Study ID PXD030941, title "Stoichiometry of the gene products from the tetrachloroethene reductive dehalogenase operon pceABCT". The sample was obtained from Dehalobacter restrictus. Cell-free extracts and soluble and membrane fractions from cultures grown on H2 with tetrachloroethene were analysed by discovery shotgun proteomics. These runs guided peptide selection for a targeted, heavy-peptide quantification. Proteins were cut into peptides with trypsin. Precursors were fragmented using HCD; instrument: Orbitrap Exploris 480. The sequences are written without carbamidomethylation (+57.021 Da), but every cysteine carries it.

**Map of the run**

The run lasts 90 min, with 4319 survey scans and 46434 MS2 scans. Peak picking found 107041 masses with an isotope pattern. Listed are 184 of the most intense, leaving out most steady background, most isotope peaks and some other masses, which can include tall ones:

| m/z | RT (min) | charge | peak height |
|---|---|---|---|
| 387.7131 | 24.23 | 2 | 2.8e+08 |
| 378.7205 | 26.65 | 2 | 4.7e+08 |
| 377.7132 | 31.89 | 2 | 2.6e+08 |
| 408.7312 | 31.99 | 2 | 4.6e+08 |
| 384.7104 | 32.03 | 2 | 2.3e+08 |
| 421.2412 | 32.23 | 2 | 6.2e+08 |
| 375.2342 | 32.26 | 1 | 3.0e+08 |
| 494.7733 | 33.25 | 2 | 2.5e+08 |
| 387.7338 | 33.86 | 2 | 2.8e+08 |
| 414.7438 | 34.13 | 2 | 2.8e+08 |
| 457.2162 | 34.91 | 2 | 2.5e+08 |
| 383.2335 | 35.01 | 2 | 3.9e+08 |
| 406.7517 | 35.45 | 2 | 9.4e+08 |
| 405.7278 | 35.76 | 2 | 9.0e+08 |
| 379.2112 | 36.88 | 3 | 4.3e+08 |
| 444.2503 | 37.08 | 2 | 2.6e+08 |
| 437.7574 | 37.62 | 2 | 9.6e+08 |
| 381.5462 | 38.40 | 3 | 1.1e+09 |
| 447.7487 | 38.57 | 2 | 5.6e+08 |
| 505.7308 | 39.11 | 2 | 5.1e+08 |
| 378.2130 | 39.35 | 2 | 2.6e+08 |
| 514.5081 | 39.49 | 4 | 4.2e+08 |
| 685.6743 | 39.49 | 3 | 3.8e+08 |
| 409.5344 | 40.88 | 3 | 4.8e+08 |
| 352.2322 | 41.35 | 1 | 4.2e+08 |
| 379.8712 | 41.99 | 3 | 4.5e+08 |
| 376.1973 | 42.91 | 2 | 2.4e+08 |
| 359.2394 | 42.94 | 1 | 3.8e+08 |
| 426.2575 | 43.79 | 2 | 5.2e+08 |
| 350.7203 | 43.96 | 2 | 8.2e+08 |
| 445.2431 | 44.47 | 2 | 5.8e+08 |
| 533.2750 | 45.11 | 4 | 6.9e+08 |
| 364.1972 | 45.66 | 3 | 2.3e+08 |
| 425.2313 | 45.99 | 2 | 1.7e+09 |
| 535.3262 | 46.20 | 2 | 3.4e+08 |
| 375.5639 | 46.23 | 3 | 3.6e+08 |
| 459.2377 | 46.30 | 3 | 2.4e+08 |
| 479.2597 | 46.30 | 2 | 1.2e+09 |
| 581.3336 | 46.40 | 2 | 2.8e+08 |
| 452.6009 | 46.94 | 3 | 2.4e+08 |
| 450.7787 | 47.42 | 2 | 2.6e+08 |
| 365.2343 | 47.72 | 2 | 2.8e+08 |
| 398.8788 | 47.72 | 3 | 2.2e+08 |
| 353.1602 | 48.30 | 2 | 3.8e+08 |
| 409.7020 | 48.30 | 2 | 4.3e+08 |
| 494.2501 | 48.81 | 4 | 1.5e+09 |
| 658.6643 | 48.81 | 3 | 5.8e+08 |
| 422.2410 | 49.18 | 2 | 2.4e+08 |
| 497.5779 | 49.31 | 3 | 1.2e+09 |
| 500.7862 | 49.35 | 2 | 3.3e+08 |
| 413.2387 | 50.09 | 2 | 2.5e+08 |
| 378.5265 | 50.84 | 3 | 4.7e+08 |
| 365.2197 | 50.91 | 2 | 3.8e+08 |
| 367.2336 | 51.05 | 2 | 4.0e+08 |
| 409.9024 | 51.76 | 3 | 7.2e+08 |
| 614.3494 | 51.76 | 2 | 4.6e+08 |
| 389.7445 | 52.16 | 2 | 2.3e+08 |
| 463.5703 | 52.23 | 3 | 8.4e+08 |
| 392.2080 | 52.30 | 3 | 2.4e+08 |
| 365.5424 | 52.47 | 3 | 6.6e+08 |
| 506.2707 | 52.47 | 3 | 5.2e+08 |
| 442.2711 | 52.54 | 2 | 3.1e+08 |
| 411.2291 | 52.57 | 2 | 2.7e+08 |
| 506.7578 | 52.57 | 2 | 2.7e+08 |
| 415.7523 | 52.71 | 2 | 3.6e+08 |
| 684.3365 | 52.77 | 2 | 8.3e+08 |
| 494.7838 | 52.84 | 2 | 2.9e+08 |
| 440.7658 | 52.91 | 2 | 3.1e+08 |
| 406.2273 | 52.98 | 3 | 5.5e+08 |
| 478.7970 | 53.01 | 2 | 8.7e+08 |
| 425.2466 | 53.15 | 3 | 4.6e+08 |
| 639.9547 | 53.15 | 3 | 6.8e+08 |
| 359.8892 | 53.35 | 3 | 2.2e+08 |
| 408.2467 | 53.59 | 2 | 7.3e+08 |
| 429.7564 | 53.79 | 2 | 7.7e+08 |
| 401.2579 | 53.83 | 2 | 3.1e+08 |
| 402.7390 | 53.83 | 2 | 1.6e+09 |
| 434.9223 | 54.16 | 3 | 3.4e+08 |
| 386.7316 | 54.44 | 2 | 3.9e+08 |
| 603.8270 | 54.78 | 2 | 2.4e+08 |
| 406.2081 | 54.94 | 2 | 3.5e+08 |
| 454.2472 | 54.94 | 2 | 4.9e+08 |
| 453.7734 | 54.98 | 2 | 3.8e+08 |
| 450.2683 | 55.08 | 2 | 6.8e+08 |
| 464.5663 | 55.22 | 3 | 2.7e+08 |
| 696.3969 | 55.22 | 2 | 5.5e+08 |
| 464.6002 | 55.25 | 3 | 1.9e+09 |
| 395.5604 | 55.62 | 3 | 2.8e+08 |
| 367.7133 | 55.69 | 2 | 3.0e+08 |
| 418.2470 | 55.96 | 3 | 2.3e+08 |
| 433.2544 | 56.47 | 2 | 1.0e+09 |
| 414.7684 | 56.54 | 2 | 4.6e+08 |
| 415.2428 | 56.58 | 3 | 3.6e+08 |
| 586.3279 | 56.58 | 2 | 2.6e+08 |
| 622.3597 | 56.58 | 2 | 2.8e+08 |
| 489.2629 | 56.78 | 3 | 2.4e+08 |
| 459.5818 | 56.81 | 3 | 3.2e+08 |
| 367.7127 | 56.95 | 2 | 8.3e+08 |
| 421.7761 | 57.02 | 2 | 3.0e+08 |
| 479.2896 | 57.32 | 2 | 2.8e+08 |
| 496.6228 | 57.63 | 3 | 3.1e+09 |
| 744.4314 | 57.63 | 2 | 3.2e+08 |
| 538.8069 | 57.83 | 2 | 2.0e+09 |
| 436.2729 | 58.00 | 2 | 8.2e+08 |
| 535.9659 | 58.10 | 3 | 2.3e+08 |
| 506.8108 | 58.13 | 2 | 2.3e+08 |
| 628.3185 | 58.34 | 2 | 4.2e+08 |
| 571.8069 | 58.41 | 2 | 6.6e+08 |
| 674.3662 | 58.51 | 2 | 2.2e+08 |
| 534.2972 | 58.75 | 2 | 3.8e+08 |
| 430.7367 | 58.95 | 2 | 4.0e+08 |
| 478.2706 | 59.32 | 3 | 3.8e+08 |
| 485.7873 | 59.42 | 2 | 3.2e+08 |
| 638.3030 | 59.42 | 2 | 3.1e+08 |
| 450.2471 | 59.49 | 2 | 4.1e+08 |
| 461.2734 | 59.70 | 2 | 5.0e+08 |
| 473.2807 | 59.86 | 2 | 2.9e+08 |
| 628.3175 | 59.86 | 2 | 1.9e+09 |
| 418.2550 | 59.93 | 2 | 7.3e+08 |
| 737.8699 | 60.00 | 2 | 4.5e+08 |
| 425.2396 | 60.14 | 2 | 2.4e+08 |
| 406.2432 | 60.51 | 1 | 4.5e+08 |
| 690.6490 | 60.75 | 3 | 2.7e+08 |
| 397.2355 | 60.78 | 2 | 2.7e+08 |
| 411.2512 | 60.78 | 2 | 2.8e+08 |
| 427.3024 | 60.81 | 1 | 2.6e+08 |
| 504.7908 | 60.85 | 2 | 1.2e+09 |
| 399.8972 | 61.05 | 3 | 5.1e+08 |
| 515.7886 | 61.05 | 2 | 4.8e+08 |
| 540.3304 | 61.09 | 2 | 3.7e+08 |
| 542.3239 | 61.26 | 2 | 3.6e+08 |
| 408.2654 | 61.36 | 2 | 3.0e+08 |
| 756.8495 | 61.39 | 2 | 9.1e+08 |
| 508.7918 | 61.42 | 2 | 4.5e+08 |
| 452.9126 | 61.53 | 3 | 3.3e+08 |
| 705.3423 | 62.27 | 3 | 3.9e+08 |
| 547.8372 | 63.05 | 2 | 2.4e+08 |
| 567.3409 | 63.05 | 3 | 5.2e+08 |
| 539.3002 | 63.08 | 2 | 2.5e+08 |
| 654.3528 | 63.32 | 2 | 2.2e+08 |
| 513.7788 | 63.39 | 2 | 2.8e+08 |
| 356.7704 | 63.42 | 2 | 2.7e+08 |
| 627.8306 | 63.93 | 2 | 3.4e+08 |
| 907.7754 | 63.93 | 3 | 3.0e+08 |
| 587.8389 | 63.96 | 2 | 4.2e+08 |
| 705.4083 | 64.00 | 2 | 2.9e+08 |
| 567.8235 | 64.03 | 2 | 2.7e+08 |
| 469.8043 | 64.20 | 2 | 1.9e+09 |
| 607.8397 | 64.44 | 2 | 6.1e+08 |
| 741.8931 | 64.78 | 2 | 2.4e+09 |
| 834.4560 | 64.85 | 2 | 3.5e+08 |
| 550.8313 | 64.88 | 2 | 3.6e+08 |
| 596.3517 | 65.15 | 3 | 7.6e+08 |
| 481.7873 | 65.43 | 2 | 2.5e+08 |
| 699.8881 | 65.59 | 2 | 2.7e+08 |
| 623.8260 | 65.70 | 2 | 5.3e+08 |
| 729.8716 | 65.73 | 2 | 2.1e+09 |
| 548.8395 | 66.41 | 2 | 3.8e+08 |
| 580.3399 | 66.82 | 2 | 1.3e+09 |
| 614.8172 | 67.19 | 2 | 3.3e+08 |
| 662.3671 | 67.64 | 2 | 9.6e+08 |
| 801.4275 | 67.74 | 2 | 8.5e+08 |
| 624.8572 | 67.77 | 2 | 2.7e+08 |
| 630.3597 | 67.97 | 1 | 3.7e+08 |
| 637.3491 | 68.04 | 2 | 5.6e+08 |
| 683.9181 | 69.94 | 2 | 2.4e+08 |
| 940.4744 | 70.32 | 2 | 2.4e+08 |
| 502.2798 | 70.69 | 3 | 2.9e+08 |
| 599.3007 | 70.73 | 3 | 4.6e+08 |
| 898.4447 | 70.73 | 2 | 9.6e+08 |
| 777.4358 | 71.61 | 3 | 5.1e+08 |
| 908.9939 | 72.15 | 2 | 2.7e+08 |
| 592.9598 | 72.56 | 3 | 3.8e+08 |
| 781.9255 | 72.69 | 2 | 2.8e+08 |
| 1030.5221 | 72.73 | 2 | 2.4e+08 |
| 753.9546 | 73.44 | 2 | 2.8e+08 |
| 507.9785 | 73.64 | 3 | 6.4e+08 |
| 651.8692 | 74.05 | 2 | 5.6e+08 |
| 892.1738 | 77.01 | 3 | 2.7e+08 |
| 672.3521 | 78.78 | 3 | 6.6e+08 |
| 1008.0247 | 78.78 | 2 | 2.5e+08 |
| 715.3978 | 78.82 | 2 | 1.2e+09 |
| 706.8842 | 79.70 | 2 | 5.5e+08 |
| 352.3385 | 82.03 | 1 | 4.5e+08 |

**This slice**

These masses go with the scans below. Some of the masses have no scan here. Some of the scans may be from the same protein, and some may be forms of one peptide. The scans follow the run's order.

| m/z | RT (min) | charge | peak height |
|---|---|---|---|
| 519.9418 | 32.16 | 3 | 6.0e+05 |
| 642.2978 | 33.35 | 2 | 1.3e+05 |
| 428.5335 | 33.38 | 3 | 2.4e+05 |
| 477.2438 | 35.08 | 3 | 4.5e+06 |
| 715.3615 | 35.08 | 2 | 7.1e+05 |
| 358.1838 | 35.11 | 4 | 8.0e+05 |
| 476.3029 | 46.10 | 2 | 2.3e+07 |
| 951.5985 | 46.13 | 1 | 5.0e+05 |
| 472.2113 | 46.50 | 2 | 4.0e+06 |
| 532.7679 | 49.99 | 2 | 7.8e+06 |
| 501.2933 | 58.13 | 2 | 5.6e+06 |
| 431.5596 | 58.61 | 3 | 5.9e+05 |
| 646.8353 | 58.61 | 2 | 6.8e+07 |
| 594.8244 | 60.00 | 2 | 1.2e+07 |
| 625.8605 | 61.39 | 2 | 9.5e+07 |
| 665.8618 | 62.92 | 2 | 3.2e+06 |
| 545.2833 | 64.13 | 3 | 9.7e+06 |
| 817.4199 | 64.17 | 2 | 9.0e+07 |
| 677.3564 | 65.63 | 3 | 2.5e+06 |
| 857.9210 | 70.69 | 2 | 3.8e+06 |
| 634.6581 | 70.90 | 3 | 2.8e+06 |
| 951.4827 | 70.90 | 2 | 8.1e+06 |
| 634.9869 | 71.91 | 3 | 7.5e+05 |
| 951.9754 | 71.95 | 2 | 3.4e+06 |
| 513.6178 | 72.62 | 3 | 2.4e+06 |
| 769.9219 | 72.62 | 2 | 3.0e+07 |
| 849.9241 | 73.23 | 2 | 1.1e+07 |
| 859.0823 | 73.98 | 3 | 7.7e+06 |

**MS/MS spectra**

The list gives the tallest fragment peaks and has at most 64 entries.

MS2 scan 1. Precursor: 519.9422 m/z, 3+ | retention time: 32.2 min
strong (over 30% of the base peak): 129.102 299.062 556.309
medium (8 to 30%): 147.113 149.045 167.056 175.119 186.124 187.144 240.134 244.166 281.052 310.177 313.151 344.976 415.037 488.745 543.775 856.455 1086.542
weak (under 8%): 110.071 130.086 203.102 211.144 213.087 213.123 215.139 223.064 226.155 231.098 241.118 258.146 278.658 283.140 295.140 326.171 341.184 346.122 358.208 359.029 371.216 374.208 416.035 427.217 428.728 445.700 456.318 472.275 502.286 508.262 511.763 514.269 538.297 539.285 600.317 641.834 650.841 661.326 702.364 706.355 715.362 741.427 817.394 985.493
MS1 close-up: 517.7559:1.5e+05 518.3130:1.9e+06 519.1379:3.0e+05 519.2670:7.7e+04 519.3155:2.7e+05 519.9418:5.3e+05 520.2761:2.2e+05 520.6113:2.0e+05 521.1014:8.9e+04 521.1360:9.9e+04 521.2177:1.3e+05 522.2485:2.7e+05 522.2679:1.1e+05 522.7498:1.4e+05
Ions assigned: y1 147.113 | y2 244.166 | y3 358.208 | y5 556.309 | y5^2+ 278.658 | y7 741.427 | y7^2+ 371.216 | y8 856.455 | y8^2+ 428.728 | y9 985.493 | y10 1086.542 | y10^2+ 543.775 | y11^2+ 600.317 | y12^2+ 650.841 | y13^2+ 715.362 | b2 258.146 | b4 472.275 | b6 702.364 | b7 817.394 | b13^2+ 706.355 | y1-H2O 129.102 | y1-NH3 130.086 | y2-H2O 226.155 | y5-H2O 538.297 | y5-NH3 539.285 | y12-H2O^2+ 641.834 | b2-H2O 240.134 | b2-NH3 241.118 | b3-H2O 341.184 | prec-NH3^3+ 514.269 | GK internal 186.124 | TL-CO internal 187.144 | ET-CO internal 203.102 | ET-H2O internal 213.087 | TL internal 215.139 | ET internal 231.098 | PTN-H2O internal 295.140 | PTN internal 313.151 | TED internal 346.122
First choice: KETLTEDGKPTNPK
Chance of being right: 0.99

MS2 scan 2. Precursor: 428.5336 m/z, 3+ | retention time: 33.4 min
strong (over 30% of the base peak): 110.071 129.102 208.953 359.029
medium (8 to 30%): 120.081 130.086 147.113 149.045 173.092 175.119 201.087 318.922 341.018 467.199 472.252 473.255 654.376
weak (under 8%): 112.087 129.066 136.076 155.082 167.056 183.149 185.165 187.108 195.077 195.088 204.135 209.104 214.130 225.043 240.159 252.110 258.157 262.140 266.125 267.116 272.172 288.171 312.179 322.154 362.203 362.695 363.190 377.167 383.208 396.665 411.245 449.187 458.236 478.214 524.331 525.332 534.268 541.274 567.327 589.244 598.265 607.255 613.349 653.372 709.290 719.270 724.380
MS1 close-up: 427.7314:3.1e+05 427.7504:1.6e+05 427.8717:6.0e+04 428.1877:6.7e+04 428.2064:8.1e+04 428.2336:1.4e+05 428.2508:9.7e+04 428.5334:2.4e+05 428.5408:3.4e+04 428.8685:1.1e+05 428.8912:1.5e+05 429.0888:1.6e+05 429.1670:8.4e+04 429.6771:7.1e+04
Ions assigned: y1 147.113 | y2 262.140 | y3 377.167 | y4 478.214 | y5 607.255 | b2 252.110 | b4 467.199 | y1-H2O 129.102 | y1-NH3 130.086 | y5-H2O 589.244 | b4-H2O 449.187 | imm(H) 110.071
First choice: NHTNPIETDDK
Chance of being right: 0.99

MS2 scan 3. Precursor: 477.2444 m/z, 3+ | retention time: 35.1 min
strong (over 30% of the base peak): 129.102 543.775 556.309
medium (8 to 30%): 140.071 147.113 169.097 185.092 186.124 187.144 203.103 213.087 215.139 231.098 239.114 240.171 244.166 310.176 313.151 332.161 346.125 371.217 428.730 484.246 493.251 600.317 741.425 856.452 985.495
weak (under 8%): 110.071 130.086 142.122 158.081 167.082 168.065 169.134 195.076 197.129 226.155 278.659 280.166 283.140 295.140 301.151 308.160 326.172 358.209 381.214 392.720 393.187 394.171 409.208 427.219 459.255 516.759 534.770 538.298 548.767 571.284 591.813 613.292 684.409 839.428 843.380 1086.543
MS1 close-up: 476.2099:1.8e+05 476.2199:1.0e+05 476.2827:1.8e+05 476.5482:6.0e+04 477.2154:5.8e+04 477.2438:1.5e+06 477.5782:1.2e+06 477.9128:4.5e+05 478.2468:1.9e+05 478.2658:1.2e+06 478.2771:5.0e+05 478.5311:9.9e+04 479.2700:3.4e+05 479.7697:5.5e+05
Relative to scan 1, this peptide measures about 128.09 Da lighter. Recurring here: scan 1's y7, y7^2+, y8, y8^2+, y9, y10, y10^2+ and y11^2+.
Ions assigned: y1 147.113 | y2 244.166 | y3 358.209 | y4 459.255 | y5 556.309 | y5^2+ 278.659 | y6 684.409 | y7 741.425 | y7^2+ 371.217 | y8 856.452 | y8^2+ 428.730 | y9 985.495 | y9^2+ 493.251 | y10 1086.543 | y10^2+ 543.775 | y11^2+ 600.317 | b2 231.098 | y1-H2O 129.102 | y1-NH3 130.086 | y2-H2O 226.155 | y5-H2O 538.298 | y8-NH3 839.428 | y9-H2O^2+ 484.246 | y10-H2O^2+ 534.770 | b2-H2O 213.087 | b3-H2O 326.172 | b4-H2O 427.219 | a2 203.103 | GK internal 186.124 | TL-CO internal 187.144 | TL-H2O internal 197.129 | TL internal 215.139 | PTN-H2O internal 295.140 | DGK internal 301.151 | PTN internal 313.151 | TED internal 346.125
First choice: ETLTEDGKPTNPK
Chance of being right: 0.99

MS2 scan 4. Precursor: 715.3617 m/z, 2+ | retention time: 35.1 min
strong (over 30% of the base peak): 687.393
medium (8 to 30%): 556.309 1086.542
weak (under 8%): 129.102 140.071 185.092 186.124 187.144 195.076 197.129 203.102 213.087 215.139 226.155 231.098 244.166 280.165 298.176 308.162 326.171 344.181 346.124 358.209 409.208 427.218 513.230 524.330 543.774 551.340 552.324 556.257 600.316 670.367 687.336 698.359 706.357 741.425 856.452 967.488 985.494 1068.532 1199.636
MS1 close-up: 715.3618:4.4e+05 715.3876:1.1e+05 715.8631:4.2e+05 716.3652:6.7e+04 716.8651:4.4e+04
Same neutral mass as scan 3, in a different charge state and at about the same time. The peaks in common include that scan's y3, y5, y7, y8, y9, y10, y10^2+ and y11^2+.
Ions assigned: y2 244.166 | y3 358.209 | y5 556.309 | y7 741.425 | y8 856.452 | y9 985.494 | y10 1086.542 | y10^2+ 543.774 | y11 1199.636 | y11^2+ 600.316 | b2 231.098 | b3 344.181 | y1-H2O 129.102 | y2-H2O 226.155 | y9-H2O 967.488 | y10-H2O 1068.532 | b2-H2O 213.087 | b3-H2O 326.171 | b4-H2O 427.218 | b5-H2O 556.257 | a2 203.102 | prec-H2O^2+ 706.357 | GK internal 186.124 | TL-CO internal 187.144 | TL-H2O internal 197.129 | TL internal 215.139 | TED internal 346.124
First choice: ETLTEDGKPTNPK
Chance of being right: 0.99

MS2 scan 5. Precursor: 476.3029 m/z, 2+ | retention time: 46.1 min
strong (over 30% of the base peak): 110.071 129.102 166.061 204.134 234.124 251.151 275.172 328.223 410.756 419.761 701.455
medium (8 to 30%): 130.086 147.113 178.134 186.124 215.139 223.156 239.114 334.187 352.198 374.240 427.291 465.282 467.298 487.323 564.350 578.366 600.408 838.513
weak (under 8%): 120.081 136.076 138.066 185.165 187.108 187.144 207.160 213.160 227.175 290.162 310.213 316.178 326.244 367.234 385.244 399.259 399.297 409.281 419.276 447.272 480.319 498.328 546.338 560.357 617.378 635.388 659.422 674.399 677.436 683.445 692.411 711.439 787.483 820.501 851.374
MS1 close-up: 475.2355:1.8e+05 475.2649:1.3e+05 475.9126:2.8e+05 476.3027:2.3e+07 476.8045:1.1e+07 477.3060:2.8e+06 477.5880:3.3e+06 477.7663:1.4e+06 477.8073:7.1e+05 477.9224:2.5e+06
Ions assigned: y1 147.113 | y2 204.134 | y3 275.172 | y4 374.240 | y5 487.323 | y6 600.408 | y7 701.455 | y8 838.513 | y8^2+ 419.761 | b2 251.151 | b3 352.198 | b4 465.282 | b5 578.366 | b6 677.436 | y1-H2O 129.102 | y1-NH3 130.086 | y2-H2O 186.124 | y2-NH3 187.108 | y7-H2O 683.445 | y8-H2O 820.501 | y8-H2O^2+ 410.756 | b3-H2O 334.187 | b4-H2O 447.272 | b5-H2O 560.357 | b6-H2O 659.422 | b8-H2O 787.483 | a2 223.156 | prec-H2O^2+ 467.298 | LV-CO internal 185.165 | TI-CO internal 187.144 | LV internal 213.160 | TI internal 215.139 | IL internal 227.175 | HT internal 239.114 | TIL-H2O internal 310.213 | ILV internal 326.244 | TIL internal 328.223 | TILV internal 427.291 | imm(H) 110.071
First choice: IHTILVAGK
Chance of being right: 0.99

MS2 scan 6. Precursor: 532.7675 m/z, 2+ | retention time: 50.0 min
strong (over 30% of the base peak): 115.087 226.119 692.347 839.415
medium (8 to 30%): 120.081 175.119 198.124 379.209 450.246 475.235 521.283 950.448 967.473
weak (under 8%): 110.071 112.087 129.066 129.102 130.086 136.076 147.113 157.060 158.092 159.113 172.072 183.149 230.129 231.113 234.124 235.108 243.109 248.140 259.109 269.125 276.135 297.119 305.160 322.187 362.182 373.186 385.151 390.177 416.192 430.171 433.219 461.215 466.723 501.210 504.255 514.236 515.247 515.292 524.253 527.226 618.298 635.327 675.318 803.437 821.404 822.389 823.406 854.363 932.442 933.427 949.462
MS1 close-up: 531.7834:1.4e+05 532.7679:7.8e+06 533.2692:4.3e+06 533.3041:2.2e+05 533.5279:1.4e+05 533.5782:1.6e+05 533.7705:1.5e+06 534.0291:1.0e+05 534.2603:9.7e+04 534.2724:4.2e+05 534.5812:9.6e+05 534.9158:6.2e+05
Ions assigned: y1 175.119 | y2 322.187 | y3 379.209 | y4 450.246 | y5 521.283 | y6 635.327 | y7 692.347 | y8 839.415 | y9 967.473 | b2 226.119 | b3 373.186 | y1-NH3 158.092 | y2-NH3 305.160 | y3-NH3 362.182 | y4-NH3 433.219 | y5-NH3 504.255 | y6-NH3 618.298 | y7-NH3 675.318 | y8-NH3 822.389 | y9-NH3 950.448 | b5-NH3 527.226 | a2 198.124 | prec-NH3^2+ 524.253 | AG internal 129.066 | GN internal 172.072 | GNA internal 243.109 | QF-CO internal 248.140 | QF internal 276.135 | FGNA internal 390.177 | imm(R-NH3) 112.087 | imm(F) 120.081
First choice: PQFGNAAGFR
Chance of being right: 0.99

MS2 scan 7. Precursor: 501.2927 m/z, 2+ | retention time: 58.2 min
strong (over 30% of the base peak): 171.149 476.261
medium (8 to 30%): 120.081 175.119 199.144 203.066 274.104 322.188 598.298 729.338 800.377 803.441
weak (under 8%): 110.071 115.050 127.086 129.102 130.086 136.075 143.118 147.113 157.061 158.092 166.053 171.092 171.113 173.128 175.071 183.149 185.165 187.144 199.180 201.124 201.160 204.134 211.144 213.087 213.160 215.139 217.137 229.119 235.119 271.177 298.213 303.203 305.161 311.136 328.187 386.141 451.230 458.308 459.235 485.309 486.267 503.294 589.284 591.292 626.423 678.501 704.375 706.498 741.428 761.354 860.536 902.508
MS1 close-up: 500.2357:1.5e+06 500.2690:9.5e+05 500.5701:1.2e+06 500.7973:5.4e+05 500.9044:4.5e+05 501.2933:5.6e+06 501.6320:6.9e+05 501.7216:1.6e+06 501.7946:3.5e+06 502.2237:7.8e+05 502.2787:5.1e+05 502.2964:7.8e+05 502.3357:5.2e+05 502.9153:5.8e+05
Ions assigned: y1 175.119 | y2 322.188 | y4 476.261 | y5 591.292 | y6 704.375 | y7 803.441 | y8 902.508 | b2 199.144 | b3 298.213 | y1-NH3 158.092 | y2-NH3 305.161 | y4-NH3 459.235 | a2 171.149 | VI-CO internal 185.165 | ID-CO internal 201.124 | DP internal 213.087 | VI internal 213.160 | ID internal 229.119 | VID internal 328.187 | imm(F) 120.081
First choice: VVVIDPGFR
Chance of being right: 0.99

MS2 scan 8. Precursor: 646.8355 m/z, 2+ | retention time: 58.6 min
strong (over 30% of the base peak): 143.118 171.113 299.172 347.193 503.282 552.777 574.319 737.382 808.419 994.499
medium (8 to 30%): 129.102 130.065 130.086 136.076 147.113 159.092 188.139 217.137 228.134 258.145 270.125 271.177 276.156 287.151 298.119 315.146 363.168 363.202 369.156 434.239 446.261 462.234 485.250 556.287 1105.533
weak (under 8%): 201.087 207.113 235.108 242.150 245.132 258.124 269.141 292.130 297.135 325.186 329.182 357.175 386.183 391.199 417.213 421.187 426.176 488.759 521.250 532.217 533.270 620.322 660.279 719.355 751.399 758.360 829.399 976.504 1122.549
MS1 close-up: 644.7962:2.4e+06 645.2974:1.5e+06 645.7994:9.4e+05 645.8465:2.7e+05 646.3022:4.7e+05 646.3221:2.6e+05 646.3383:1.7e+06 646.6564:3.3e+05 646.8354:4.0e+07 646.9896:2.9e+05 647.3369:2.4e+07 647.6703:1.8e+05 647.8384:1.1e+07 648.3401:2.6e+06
Ions assigned: y1 147.113 | y2 276.156 | y3 347.193 | y4 446.261 | y5 503.282 | y6 574.319 | y7 737.382 | y8 808.419 | y9 994.499 | y10 1122.549 | b2 171.113 | b3 299.172 | b4 485.250 | b5 556.287 | b6 719.355 | y1-H2O 129.102 | y1-NH3 130.086 | y2-H2O 258.145 | y3-H2O 329.182 | y10-NH3 1105.533 | y10-H2O^2+ 552.777 | b8-H2O 829.399 | a2 143.118 | a3 271.177 | AE internal 201.087 | AY-CO internal 207.113 | AGV internal 228.134 | AY internal 235.108 | LQ internal 242.150 | WA internal 258.124 | QW-CO internal 287.151 | YAG internal 292.130 | QW internal 315.146 | GVAE internal 357.175 | AYAG internal 363.168 | QWA internal 386.183 | YAGV internal 391.199 | WAY internal 421.187 | imm(Y) 136.076 | imm(W) 159.092
First choice: GLQWAYAGVAEK
Chance of being right: 0.99

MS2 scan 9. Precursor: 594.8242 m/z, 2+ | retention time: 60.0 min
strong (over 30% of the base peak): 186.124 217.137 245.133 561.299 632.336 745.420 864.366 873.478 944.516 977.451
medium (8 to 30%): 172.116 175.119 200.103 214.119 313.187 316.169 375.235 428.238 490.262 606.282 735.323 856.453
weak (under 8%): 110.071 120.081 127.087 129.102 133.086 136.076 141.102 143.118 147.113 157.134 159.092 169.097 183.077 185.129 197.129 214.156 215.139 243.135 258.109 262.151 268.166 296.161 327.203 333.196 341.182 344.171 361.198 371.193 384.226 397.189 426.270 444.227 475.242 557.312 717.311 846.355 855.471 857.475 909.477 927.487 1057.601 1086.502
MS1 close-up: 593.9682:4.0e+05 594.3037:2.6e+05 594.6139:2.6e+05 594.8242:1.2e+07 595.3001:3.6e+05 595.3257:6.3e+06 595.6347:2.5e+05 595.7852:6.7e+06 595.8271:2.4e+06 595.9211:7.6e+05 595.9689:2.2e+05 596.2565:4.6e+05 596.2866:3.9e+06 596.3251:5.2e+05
Ions assigned: y1 175.119 | y2 262.151 | y3 375.235 | y4 490.262 | y5 561.299 | y6 632.336 | y7 745.420 | y8 873.478 | y9 944.516 | y10 1057.601 | b2 245.133 | b3 316.169 | b4 444.227 | b5 557.312 | y8-H2O 855.471 | y8-NH3 856.453 | y8-H2O^2+ 428.238 | a2 217.137 | LA-CO internal 157.134 | LA internal 185.129 | AQ internal 200.103 | AAD internal 258.109 | LAQ internal 313.187 | LAAD internal 371.193 | AQLA internal 384.226 | LAQL internal 426.270
First choice: MLAQLAADISR
Chance of being right: 0.99
Probably mixed in: NVLEEMNWR, 2+, precursor 595.79. Ions: b2 214.119 | b3 327.203 | y2 361.198 | y3 475.242 | y4 606.282 | y5 735.323 | y6 864.366 | y7 977.451

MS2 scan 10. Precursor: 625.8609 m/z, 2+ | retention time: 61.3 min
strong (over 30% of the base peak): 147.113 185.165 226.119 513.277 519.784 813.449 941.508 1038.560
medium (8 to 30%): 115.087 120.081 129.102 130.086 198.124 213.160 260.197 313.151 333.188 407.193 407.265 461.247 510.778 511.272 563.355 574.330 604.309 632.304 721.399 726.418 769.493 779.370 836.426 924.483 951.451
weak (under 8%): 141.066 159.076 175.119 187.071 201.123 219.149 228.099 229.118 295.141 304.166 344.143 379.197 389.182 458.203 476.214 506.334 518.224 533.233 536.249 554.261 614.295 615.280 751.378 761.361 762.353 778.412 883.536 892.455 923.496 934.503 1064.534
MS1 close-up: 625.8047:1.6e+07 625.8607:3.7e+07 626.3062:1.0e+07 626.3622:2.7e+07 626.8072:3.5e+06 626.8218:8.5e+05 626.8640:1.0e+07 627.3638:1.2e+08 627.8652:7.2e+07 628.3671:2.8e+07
Ions assigned: y1 147.113 | y2 260.197 | y3 407.265 | y4 506.334 | y5 563.355 | y6 726.418 | y7 813.449 | y8 941.508 | y9 1038.560 | y9^2+ 519.784 | b2 213.160 | y1-H2O 129.102 | y1-NH3 130.086 | y8-H2O 923.496 | y8-NH3 924.483 | y9-H2O^2+ 510.778 | y9-NH3^2+ 511.272 | a2 185.165 | PQ-CO internal 198.124 | PQ internal 226.119 | PQS-H2O internal 295.141 | GVF internal 304.166 | PQS internal 313.151 | SYGV internal 407.193 | PQSY internal 476.214 | PQSYG internal 533.233 | PQSYGV internal 632.304 | imm(F) 120.081
First choice: VLPQSYGVFIK
Chance of being right: 0.99
Probably mixed in: ADLDDFIQSAR, 2+, precursor 625.80. Ions: y1 175.119 | b2 187.071 | y3 333.188 | y4 461.247 | y5 574.330 | y6 721.399 | y7 836.426 | y8 951.451 | y9 1064.534

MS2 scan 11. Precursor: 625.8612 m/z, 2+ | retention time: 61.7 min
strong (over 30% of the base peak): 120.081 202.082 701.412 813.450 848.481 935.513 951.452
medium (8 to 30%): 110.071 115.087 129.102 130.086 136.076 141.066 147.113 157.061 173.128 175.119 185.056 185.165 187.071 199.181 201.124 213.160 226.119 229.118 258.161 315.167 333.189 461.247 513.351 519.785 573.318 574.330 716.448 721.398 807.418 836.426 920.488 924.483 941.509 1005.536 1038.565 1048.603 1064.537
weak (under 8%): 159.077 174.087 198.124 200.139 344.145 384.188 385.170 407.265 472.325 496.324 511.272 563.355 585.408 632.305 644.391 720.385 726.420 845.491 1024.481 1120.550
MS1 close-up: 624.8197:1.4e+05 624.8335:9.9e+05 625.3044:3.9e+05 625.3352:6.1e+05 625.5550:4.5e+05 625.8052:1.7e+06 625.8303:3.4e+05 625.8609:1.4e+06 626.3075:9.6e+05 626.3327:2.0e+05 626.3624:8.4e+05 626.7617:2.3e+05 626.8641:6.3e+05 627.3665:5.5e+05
The same precursor as scan 10 and at about the same time. Shared peaks include that scan's y1, y3, y5, y6, y7, y8, y9 and y9^2+.
Ions assigned: y1 147.113 | y3 407.265 | y5 563.355 | y6 726.420 | y7 813.450 | y8 941.509 | y9 1038.565 | y9^2+ 519.785 | b2 213.160 | y1-H2O 129.102 | y1-NH3 130.086 | y8-NH3 924.483 | y9-NH3^2+ 511.272 | a2 185.165 | PQSYGV internal 632.305 | imm(F) 120.081 | imm(Y) 136.076
First choice: VLPQSYGVFIK
Chance of being right: 0.99
Probably mixed in: ADLDDFIQSAR, 2+, precursor 625.80. Ions: y1 175.119 | b2 187.071 | y3 333.189 | y4 461.247 | y5 574.330 | y6 721.398 | y7 836.426 | y8 951.452 | y9 1064.537

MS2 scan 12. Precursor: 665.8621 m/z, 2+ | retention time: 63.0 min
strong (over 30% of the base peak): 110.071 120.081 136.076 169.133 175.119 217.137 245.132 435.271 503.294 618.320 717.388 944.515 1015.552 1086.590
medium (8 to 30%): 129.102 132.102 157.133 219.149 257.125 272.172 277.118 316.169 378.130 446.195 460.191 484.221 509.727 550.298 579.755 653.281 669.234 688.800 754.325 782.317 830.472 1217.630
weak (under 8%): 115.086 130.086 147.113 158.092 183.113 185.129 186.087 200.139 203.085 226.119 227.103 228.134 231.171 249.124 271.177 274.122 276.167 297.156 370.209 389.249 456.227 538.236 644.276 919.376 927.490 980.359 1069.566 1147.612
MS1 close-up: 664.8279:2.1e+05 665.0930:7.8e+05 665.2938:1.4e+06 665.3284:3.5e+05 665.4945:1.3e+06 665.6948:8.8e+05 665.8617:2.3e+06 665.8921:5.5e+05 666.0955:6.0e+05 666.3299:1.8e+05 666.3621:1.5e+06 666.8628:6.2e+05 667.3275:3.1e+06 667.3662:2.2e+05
Ions assigned: y1 175.119 | y2 276.167 | y3 389.249 | y4 503.294 | y5 618.320 | y6 717.388 | y7 830.472 | y8 944.515 | y9 1015.552 | y10 1086.590 | y11 1217.630 | b2 245.132 | b3 316.169 | y1-NH3 158.092 | y8-NH3 927.490 | y10-NH3 1069.566 | b5-NH3 484.221 | a2 217.137 | AN internal 186.087 | NL-CO internal 200.139 | MA internal 203.085 | NL internal 228.134 | AAN internal 257.125 | MAA internal 274.122 | AANL internal 370.209
First choice: IMAANLVN[+0.9840]NLTR
Chance of being right: 0.95

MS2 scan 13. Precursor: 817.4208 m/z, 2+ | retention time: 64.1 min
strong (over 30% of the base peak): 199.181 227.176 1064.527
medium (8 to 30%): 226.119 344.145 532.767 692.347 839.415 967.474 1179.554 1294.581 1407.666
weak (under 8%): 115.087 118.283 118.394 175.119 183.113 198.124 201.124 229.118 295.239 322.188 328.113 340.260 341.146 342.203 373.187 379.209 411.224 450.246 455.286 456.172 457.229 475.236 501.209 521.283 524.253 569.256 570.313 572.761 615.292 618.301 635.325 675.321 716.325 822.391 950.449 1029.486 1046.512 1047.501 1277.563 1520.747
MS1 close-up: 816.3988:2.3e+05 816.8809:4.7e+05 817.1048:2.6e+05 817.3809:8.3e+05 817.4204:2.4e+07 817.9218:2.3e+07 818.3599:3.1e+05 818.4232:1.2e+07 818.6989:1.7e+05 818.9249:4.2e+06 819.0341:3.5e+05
Ions assigned: nothing assigned
First choice: none found

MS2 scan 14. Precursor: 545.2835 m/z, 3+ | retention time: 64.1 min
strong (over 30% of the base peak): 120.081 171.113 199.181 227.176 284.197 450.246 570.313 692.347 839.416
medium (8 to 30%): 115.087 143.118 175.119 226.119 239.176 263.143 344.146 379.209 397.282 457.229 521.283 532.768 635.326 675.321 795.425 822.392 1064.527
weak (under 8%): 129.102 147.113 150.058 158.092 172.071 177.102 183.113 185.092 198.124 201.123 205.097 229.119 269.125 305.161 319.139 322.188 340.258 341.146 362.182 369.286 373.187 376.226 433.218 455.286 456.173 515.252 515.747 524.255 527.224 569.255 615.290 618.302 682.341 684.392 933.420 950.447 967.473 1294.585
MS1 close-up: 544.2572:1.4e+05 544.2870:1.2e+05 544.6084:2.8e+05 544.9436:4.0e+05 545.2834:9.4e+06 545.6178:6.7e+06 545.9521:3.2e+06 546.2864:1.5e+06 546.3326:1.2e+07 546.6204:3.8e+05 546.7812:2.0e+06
Ions assigned: nothing assigned
First choice: unidentified

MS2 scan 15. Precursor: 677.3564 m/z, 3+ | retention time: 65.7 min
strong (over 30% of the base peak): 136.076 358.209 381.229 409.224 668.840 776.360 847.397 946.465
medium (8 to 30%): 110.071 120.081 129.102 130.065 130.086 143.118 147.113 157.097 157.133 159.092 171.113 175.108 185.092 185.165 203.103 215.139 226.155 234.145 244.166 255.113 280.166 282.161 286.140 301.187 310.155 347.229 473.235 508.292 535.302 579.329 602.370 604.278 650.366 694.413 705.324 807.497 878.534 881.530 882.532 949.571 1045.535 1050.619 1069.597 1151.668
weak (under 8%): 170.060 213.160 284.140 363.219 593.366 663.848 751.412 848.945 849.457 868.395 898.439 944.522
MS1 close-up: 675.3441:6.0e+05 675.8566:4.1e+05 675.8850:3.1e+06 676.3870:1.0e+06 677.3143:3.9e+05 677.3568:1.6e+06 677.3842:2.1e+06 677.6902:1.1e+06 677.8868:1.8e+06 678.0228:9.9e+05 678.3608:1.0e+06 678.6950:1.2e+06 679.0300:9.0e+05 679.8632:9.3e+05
Ions assigned: y1 147.113 | y5 602.370 | y8 944.522 | y15^2+ 848.945 | b2 171.113 | y1-H2O 129.102 | y1-NH3 130.086 | a2 143.118 | imm(Y) 136.076 | imm(W) 159.092
First choice: GLYPWNNGAIDLNPVMKK
Chance of being right: 0.90
Probably mixed in: TTTTAAITFVLSK, 2+, precursor 677.38. Ions: b2 203.103 | y2 234.145 | y3 347.229 | y5 593.366 | y6 694.413 | y7 807.497 | y8 878.534 | y9 949.571 | y10 1050.619 | y11 1151.668

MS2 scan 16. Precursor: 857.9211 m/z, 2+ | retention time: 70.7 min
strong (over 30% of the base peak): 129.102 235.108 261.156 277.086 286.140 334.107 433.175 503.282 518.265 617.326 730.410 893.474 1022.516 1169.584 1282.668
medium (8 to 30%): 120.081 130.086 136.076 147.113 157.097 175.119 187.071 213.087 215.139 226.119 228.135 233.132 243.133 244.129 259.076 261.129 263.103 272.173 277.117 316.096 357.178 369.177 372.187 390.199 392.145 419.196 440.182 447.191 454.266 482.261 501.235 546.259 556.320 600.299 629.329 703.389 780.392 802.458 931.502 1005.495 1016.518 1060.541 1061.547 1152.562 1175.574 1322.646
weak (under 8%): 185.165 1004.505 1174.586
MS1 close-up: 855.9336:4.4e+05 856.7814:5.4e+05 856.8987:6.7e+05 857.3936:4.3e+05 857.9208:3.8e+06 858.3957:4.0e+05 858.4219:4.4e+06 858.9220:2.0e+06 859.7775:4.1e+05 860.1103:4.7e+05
Ions assigned: y1 147.113 | y2 261.156 | y3 390.199 | y4 503.282 | y5 617.326 | y6 730.410 | y7 893.474 | y8 1022.516 | y9 1169.584 | y10 1282.668 | b2 157.097 | b3 286.140 | b4 433.175 | b5 546.259 | y1-NH3 130.086 | y2-NH3 244.129 | y3-H2O 372.187 | y5-NH3 600.299 | y8-H2O 1004.505 | y8-NH3 1005.495 | y9-NH3 1152.562 | b4-CH4SO 369.177 | b5-CH4SO 482.261 | b6-CH4SO 629.329 | a2 129.102 | a5 518.265 | GE internal 187.071 | LE-CO internal 215.139 | LN internal 228.135 | M[+15.9949]I-CO internal 233.132 | LE internal 243.133 | EM[+15.9949]-H2O internal 259.076 | M[+15.9949]I internal 261.129 | EM[+15.9949] internal 277.086 | FE internal 277.117 | GEM[+15.9949]-H2O internal 316.096 | GEM[+15.9949] internal 334.107 | NLE internal 357.178 | FEY internal 440.182 | GEM[+15.9949]I internal 447.191 | imm(F) 120.081 | imm(Y) 136.076
First choice: VGEM[+15.9949]IFEYLNLENK
Chance of being right: 0.99
Probably mixed in: DFEFNEEVFGGAVPR, 2+, precursor 856.90. Ions: y1 175.119 | b2 263.103 | y2 272.173 | b3 392.145 | y6 556.320 | y7 703.389 | y8 802.458 | y9 931.502 | y10 1060.541 | y11 1174.586

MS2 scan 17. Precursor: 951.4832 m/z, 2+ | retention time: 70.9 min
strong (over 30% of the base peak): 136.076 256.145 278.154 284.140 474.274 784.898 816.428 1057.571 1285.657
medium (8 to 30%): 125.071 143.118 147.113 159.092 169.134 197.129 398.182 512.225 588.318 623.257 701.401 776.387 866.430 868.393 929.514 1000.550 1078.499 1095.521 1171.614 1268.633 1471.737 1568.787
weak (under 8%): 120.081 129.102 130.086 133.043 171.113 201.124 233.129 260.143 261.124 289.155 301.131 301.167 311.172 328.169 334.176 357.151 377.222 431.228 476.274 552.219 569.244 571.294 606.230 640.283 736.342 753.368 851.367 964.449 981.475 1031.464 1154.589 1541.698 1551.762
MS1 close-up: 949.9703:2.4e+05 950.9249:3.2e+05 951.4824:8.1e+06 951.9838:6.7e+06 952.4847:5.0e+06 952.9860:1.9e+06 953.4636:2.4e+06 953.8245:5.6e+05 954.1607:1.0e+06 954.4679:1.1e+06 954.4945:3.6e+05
Relative to scan 15, the neutral mass is about 128.10 Da lighter. Recurring here: scan 15's b2 and y1. Shifted by that mass, divided by the ion's charge: scan 15's y5 to 474.274 (y4 here), y8 to 816.428 (y7 here), y15^2+ to 784.898 (y14^2+ here).
Ions assigned: y1 147.113 | y2 278.154 | y3 377.222 | y4 474.274 | y5 588.318 | y6 701.401 | y7 816.428 | y8 929.514 | y9 1000.550 | y10 1057.571 | y11 1171.614 | y12 1285.657 | y13 1471.737 | y14 1568.787 | y14^2+ 784.898 | y15^2+ 866.430 | b2 171.113 | b3 334.176 | b4 431.228 | y1-H2O 129.102 | y1-NH3 130.086 | y2-H2O 260.143 | y2-NH3 261.124 | y5-NH3 571.294 | y11-NH3 1154.589 | y12-NH3 1268.633 | y14-NH3 1551.762 | y14-NH3^2+ 776.387 | a2 143.118 | PV-CO internal 169.134 | PV internal 197.129 | PW-CO internal 256.145 | PW internal 284.140 | WN internal 301.131 | NPV internal 311.172 | PVM internal 328.169 | NNGA internal 357.151 | PWN internal 398.182 | PWNN internal 512.225 | PWNNG internal 569.244 | PWNNGA internal 640.283 | imm(Y) 136.076 | imm(W) 159.092
First choice: GLYPWNNGAIDLNPVMK
Chance of being right: 0.99

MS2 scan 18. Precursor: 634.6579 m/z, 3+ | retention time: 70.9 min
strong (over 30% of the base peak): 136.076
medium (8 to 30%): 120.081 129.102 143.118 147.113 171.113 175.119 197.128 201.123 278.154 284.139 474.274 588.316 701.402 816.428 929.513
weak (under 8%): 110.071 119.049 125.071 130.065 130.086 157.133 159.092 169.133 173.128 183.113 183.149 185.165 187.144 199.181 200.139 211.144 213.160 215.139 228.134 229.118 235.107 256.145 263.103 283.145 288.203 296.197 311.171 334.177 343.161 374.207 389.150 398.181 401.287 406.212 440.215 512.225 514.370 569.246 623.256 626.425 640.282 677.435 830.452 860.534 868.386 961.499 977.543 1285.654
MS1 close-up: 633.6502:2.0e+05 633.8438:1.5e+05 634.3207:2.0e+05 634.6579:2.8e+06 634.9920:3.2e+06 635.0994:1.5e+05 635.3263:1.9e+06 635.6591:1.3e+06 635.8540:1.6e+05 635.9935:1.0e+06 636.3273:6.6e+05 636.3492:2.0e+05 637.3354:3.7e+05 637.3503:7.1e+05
Same neutral mass as scan 17, in a different charge state and at about the same time. Shared peaks include scan 17's y1, y2, y4, y5, y6, y7, y8 and y12.
Ions assigned: y1 147.113 | y2 278.154 | y4 474.274 | y5 588.316 | y6 701.402 | y7 816.428 | y8 929.513 | y12 1285.654 | b2 171.113 | b3 334.177 | y1-H2O 129.102 | y1-NH3 130.086 | a2 143.118 | PV-CO internal 169.133 | PV internal 197.128 | LN-CO internal 200.139 | ID-CO internal 201.123 | LN internal 228.134 | ID internal 229.118 | PW-CO internal 256.145 | PW internal 284.139 | NPV internal 311.171 | DLN internal 343.161 | LYP internal 374.207 | PWN internal 398.181 | DLNP internal 440.215 | PWNN internal 512.225 | PWNNG internal 569.246 | PWNNGA internal 640.282 | imm(Y) 136.076 | imm(W) 159.092
First choice: GLYPWNNGAIDLNPVMK
Chance of being right: 0.99

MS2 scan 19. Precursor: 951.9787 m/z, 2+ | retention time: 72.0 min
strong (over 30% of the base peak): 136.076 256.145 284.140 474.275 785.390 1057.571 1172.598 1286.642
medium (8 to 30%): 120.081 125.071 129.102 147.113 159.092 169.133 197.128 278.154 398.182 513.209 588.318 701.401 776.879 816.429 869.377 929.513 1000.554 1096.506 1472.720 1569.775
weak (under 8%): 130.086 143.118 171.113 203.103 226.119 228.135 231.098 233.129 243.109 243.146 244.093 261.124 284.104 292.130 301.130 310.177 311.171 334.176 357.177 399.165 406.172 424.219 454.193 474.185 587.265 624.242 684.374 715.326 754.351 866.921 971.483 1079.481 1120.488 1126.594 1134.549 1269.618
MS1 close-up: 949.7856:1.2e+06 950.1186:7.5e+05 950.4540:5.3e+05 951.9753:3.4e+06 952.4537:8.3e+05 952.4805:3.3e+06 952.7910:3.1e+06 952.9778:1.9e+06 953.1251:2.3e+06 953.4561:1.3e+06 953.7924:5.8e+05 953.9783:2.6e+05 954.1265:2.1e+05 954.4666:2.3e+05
Compared with scan 18, the neutral mass is about 0.99 Da heavier. Shared peaks include scan 18's b3, y1, y2, y4, y5, y6, y7 and y8. Moved by the same mass: scan 18's y12 to 1286.642.
Ions assigned: y1 147.113 | y2 278.154 | y4 474.275 | y5 588.318 | y6 701.401 | y7 816.429 | y8 929.513 | y9 1000.554 | y10 1057.571 | y11 1172.598 | y12 1286.642 | y13 1472.720 | y14 1569.775 | y14^2+ 785.390 | y15^2+ 866.921 | b2 171.113 | b3 334.176 | y1-H2O 129.102 | y1-NH3 130.086 | y2-NH3 261.124 | y6-NH3 684.374 | y12-NH3 1269.618 | y14-NH3^2+ 776.879 | a2 143.118 | PV-CO internal 169.133 | PV internal 197.128 | LN internal 228.135 | N[+0.9840]GA internal 244.093 | PW-CO internal 256.145 | PW internal 284.140 | WN internal 301.130 | NPV internal 311.171 | N[+0.9840]GAI internal 357.177 | PWN internal 398.182 | PWNN[+0.9840] internal 513.209 | imm(Y) 136.076 | imm(W) 159.092
First choice: GLYPWNN[+0.9840]GAIDLNPVMK
Chance of being right: 0.99

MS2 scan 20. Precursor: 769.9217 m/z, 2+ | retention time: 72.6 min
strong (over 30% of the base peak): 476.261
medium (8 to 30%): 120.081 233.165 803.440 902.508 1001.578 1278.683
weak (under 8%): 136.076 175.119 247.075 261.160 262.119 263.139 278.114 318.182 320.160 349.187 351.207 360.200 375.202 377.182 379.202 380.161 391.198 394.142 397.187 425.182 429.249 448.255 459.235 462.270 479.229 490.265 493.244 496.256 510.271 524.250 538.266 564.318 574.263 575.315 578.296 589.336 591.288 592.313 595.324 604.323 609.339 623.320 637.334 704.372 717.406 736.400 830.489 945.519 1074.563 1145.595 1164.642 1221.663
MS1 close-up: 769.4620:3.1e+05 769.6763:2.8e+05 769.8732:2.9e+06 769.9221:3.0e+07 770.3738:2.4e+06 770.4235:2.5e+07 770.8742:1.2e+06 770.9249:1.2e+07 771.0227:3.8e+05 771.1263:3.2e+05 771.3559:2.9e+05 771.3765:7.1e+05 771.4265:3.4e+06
Relative to scan 7, this peptide measures about 537.26 Da heavier. Shared peaks include scan 7's y1, y4, y5, y6, y7 and y8. Shifted by that mass: scan 7's b2 to 736.400 (b7 here).
Ions assigned: y1 175.119 | y4 476.261 | y5 591.288 | y6 704.372 | y7 803.440 | y8 902.508 | y9 1001.578 | y10 1164.642 | y11 1221.663 | y12 1278.683 | b2 261.160 | b3 318.182 | b4 375.202 | b5 538.266 | b6 637.334 | b7 736.400 | y4-NH3 459.235 | y5-NH3 574.263 | a2 233.165 | a5 510.271 | a6 609.339 | FGG internal 262.119 | YV internal 263.139 | GGY internal 278.114 | GYV internal 320.160 | GGYV internal 377.182 | FGGY internal 425.182 | imm(F) 120.081 | imm(Y) 136.076
First choice: LFGGYVVVIDPGFR
Chance of being right: 0.99
Probably mixed in: MDFAEDLIMIGQR, 2+, precursor 769.87. Ions: b2 247.075 | y3 360.200 | b3 394.142 | y5 604.323 | y6 717.406 | y7 830.489 | y8 945.519 | y9 1074.563 | y10 1145.595

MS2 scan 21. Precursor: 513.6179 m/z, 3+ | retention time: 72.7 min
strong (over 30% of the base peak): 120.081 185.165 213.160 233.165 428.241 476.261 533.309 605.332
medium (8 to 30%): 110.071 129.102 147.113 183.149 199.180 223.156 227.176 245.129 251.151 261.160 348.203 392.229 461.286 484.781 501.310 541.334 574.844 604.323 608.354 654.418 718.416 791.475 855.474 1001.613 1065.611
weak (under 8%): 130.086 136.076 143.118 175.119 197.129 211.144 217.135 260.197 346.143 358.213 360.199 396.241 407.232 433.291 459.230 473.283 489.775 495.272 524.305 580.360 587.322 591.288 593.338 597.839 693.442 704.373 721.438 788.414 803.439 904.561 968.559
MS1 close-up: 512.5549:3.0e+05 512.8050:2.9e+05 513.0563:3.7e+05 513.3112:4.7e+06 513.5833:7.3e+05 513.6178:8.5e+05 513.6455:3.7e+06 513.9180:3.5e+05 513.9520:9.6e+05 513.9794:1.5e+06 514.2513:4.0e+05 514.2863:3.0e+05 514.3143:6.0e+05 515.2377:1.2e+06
The same neutral mass as scan 20, in a different charge state and at about the same time. The peaks in common include that scan's b2, y1, y4, y5, y6 and y7.
Ions assigned: y1 175.119 | y4 476.261 | y5 591.288 | y6 704.373 | y7 803.439 | b2 261.160 | y4-NH3 459.230 | a2 233.165 | imm(F) 120.081 | imm(Y) 136.076
First choice: LFGGYVVVIDPGFR
Chance of being right: 0.90

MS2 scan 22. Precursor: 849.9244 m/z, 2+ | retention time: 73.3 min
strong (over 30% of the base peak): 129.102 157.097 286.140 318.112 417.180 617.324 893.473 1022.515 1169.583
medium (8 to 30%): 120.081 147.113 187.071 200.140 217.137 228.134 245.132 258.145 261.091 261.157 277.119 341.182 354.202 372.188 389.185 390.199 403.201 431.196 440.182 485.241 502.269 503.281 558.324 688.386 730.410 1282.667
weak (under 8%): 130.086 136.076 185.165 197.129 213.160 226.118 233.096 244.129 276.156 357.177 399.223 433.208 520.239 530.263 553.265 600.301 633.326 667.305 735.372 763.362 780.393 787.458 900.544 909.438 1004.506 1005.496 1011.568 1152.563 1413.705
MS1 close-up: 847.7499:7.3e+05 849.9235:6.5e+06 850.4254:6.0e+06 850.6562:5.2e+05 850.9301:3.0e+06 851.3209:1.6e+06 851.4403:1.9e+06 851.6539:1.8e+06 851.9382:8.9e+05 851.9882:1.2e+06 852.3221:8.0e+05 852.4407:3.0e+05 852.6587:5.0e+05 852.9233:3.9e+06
Against scan 16, this peptide measures about 15.99 Da lighter. Shared peaks include that scan's y3, y4, y5, y6, y7, y8, y9 and y10. Moved by the same mass: scan 16's b4 to 417.180, b5 to 530.263.
Ions assigned: y1 147.113 | y2 261.157 | y3 390.199 | y4 503.281 | y5 617.324 | y6 730.410 | y7 893.473 | y8 1022.515 | y9 1169.583 | y10 1282.667 | y11 1413.705 | b2 157.097 | b3 286.140 | b4 417.180 | b5 530.263 | y1-NH3 130.086 | y2-NH3 244.129 | y3-H2O 372.188 | y5-NH3 600.301 | y8-H2O 1004.506 | y8-NH3 1005.496 | y9-NH3 1152.563 | y10-NH3^2+ 633.326 | y12-NH3^2+ 763.362 | a2 129.102 | a3 258.145 | a4 389.185 | a5 502.269 | GE internal 187.071 | LN-CO internal 200.140 | MI-CO internal 217.137 | LN internal 228.134 | EM-CO internal 233.096 | MI internal 245.132 | EM internal 261.091 | FE internal 277.119 | GEM internal 318.112 | NLE internal 357.177 | GEMI internal 431.196 | FEY internal 440.182 | EYLN internal 520.239 | IFEY internal 553.265 | imm(F) 120.081 | imm(Y) 136.076
First choice: VGEMIFEYLNLENK
Chance of being right: 0.99

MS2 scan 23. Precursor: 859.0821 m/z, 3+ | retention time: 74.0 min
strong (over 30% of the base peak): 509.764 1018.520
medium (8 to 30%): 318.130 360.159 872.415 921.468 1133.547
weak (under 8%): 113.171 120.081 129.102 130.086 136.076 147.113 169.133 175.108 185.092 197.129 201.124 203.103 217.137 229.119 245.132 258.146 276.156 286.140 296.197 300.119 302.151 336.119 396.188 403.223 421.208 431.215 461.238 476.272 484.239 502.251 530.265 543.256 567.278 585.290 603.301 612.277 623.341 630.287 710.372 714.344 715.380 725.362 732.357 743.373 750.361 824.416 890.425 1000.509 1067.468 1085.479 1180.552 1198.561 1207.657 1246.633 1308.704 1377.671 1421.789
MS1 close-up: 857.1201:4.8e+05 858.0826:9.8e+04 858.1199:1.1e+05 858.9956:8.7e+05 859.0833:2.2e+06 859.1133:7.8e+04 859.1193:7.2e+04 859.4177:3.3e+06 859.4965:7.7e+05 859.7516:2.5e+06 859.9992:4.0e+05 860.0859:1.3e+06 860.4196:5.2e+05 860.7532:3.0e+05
Ions assigned: y1 147.113 | y2 276.156 | y4 476.272 | y5 623.341 | y6 710.372 | y7 824.416 | y8 921.468 | y8^2+ 461.238 | y9 1018.520 | y9^2+ 509.764 | y10 1133.547 | y10^2+ 567.278 | y11 1246.633 | y12 1377.671 | b2 203.103 | b3 318.130 | b4 431.215 | b5 502.251 | b6 603.301 | b7 750.361 | b10 1085.479 | b11 1198.561 | y1-H2O 129.102 | y1-NH3 130.086 | y2-H2O 258.146 | y9-H2O 1000.509 | b2-H2O 185.092 | b3-H2O 300.119 | b5-H2O 484.239 | b6-H2O 585.290 | b7-H2O 732.357 | b10-H2O 1067.468 | b11-H2O 1180.552 | a2 175.108 | SI internal 201.124 | IM-CO internal 217.137 | DI internal 229.119 | IM internal 245.132 | DGI internal 286.140 | GIM internal 302.151 | YDG internal 336.119 | MLD internal 360.159 | PPNS internal 396.188 | PPNSF internal 543.256 | PPNSFS internal 630.287 | imm(F) 120.081 | imm(Y) 136.076
First choice: TTDIATFYDGIMLDPPNSFSIEK
Chance of being right: 0.99

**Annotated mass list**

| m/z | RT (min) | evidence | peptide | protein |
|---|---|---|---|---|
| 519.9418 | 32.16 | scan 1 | KETLTEDGKPTNPK | Chromosome segregation protein ParM (A0A857DGK6) |
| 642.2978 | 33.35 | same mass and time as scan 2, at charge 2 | NHTNPIETDDK | Chromosome segregation protein ParM (A0A857DGK6) |
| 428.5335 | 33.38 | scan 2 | NHTNPIETDDK | Chromosome segregation protein ParM (A0A857DGK6) |
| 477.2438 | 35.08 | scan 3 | ETLTEDGKPTNPK | Chromosome segregation protein ParM (A0A857DGK6) |
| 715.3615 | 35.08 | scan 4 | ETLTEDGKPTNPK | Chromosome segregation protein ParM (A0A857DGK6) |
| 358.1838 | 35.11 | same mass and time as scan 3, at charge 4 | ETLTEDGKPTNPK | Chromosome segregation protein ParM (A0A857DGK6) |
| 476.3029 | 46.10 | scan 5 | IHTILVAGK | Chromosome segregation protein ParM (A0A857DGK6) |
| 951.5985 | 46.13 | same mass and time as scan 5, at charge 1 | IHTILVAGK | Chromosome segregation protein ParM (A0A857DGK6) |
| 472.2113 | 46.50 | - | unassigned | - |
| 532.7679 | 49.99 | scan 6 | PQFGNAAGFR | Chromosome segregation protein ParM (A0A857DGK6) |
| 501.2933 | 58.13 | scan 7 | VVVIDPGFR | Chromosome segregation protein ParM (A0A857DGK6) |
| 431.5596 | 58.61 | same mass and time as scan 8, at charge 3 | GLQWAYAGVAEK | Chromosome segregation protein ParM (A0A857DGK6) |
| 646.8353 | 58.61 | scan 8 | GLQWAYAGVAEK | Chromosome segregation protein ParM (A0A857DGK6) |
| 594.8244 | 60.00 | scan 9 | MLAQLAADISR | Chromosome segregation protein ParM (A0A857DGK6) |
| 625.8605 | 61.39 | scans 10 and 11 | VLPQSYGVFIK | Chromosome segregation protein ParM (A0A857DGK6) |
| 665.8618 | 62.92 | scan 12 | IMAANLVN[+0.9840]NLTR | Chromosome segregation protein ParM (A0A857DGK6) |
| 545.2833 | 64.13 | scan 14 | unassigned | - |
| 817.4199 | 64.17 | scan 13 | unassigned | - |
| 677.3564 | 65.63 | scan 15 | GLYPWNNGAIDLNPVMKK | Chromosome segregation protein ParM (A0A857DGK6) |
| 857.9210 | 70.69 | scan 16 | VGEM[+15.9949]IFEYLNLENK | Chromosome segregation protein ParM (A0A857DGK6) |
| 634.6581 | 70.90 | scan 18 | GLYPWNNGAIDLNPVMK | Chromosome segregation protein ParM (A0A857DGK6) |
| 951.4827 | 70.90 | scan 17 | GLYPWNNGAIDLNPVMK | Chromosome segregation protein ParM (A0A857DGK6) |
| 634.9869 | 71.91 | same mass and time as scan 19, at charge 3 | GLYPWNN[+0.9840]GAIDLNPVMK | Chromosome segregation protein ParM (A0A857DGK6) |
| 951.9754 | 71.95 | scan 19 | GLYPWNN[+0.9840]GAIDLNPVMK | Chromosome segregation protein ParM (A0A857DGK6) |
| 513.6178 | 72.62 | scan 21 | LFGGYVVVIDPGFR | Chromosome segregation protein ParM (A0A857DGK6) |
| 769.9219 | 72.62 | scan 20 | LFGGYVVVIDPGFR | Chromosome segregation protein ParM (A0A857DGK6) |
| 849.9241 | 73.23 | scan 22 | VGEMIFEYLNLENK | Chromosome segregation protein ParM (A0A857DGK6) |
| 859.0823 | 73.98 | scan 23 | TTDIATFYDGIMLDPPNSFSIEK | Chromosome segregation protein ParM (A0A857DGK6) |

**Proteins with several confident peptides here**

- Scans 1, 2, 3, 4, 5, 6, 7, 8, 9, 10, 11, 12, 15, 16, 17, 18, 19, 20, 21, 22 and 23: 15 peptides of Chromosome segregation protein ParM (GQ588_07230, A0A857DGK6). These scans cover residues 173-245, 252-262, 273-301, 314-336 and 342-363 of its 368 residues.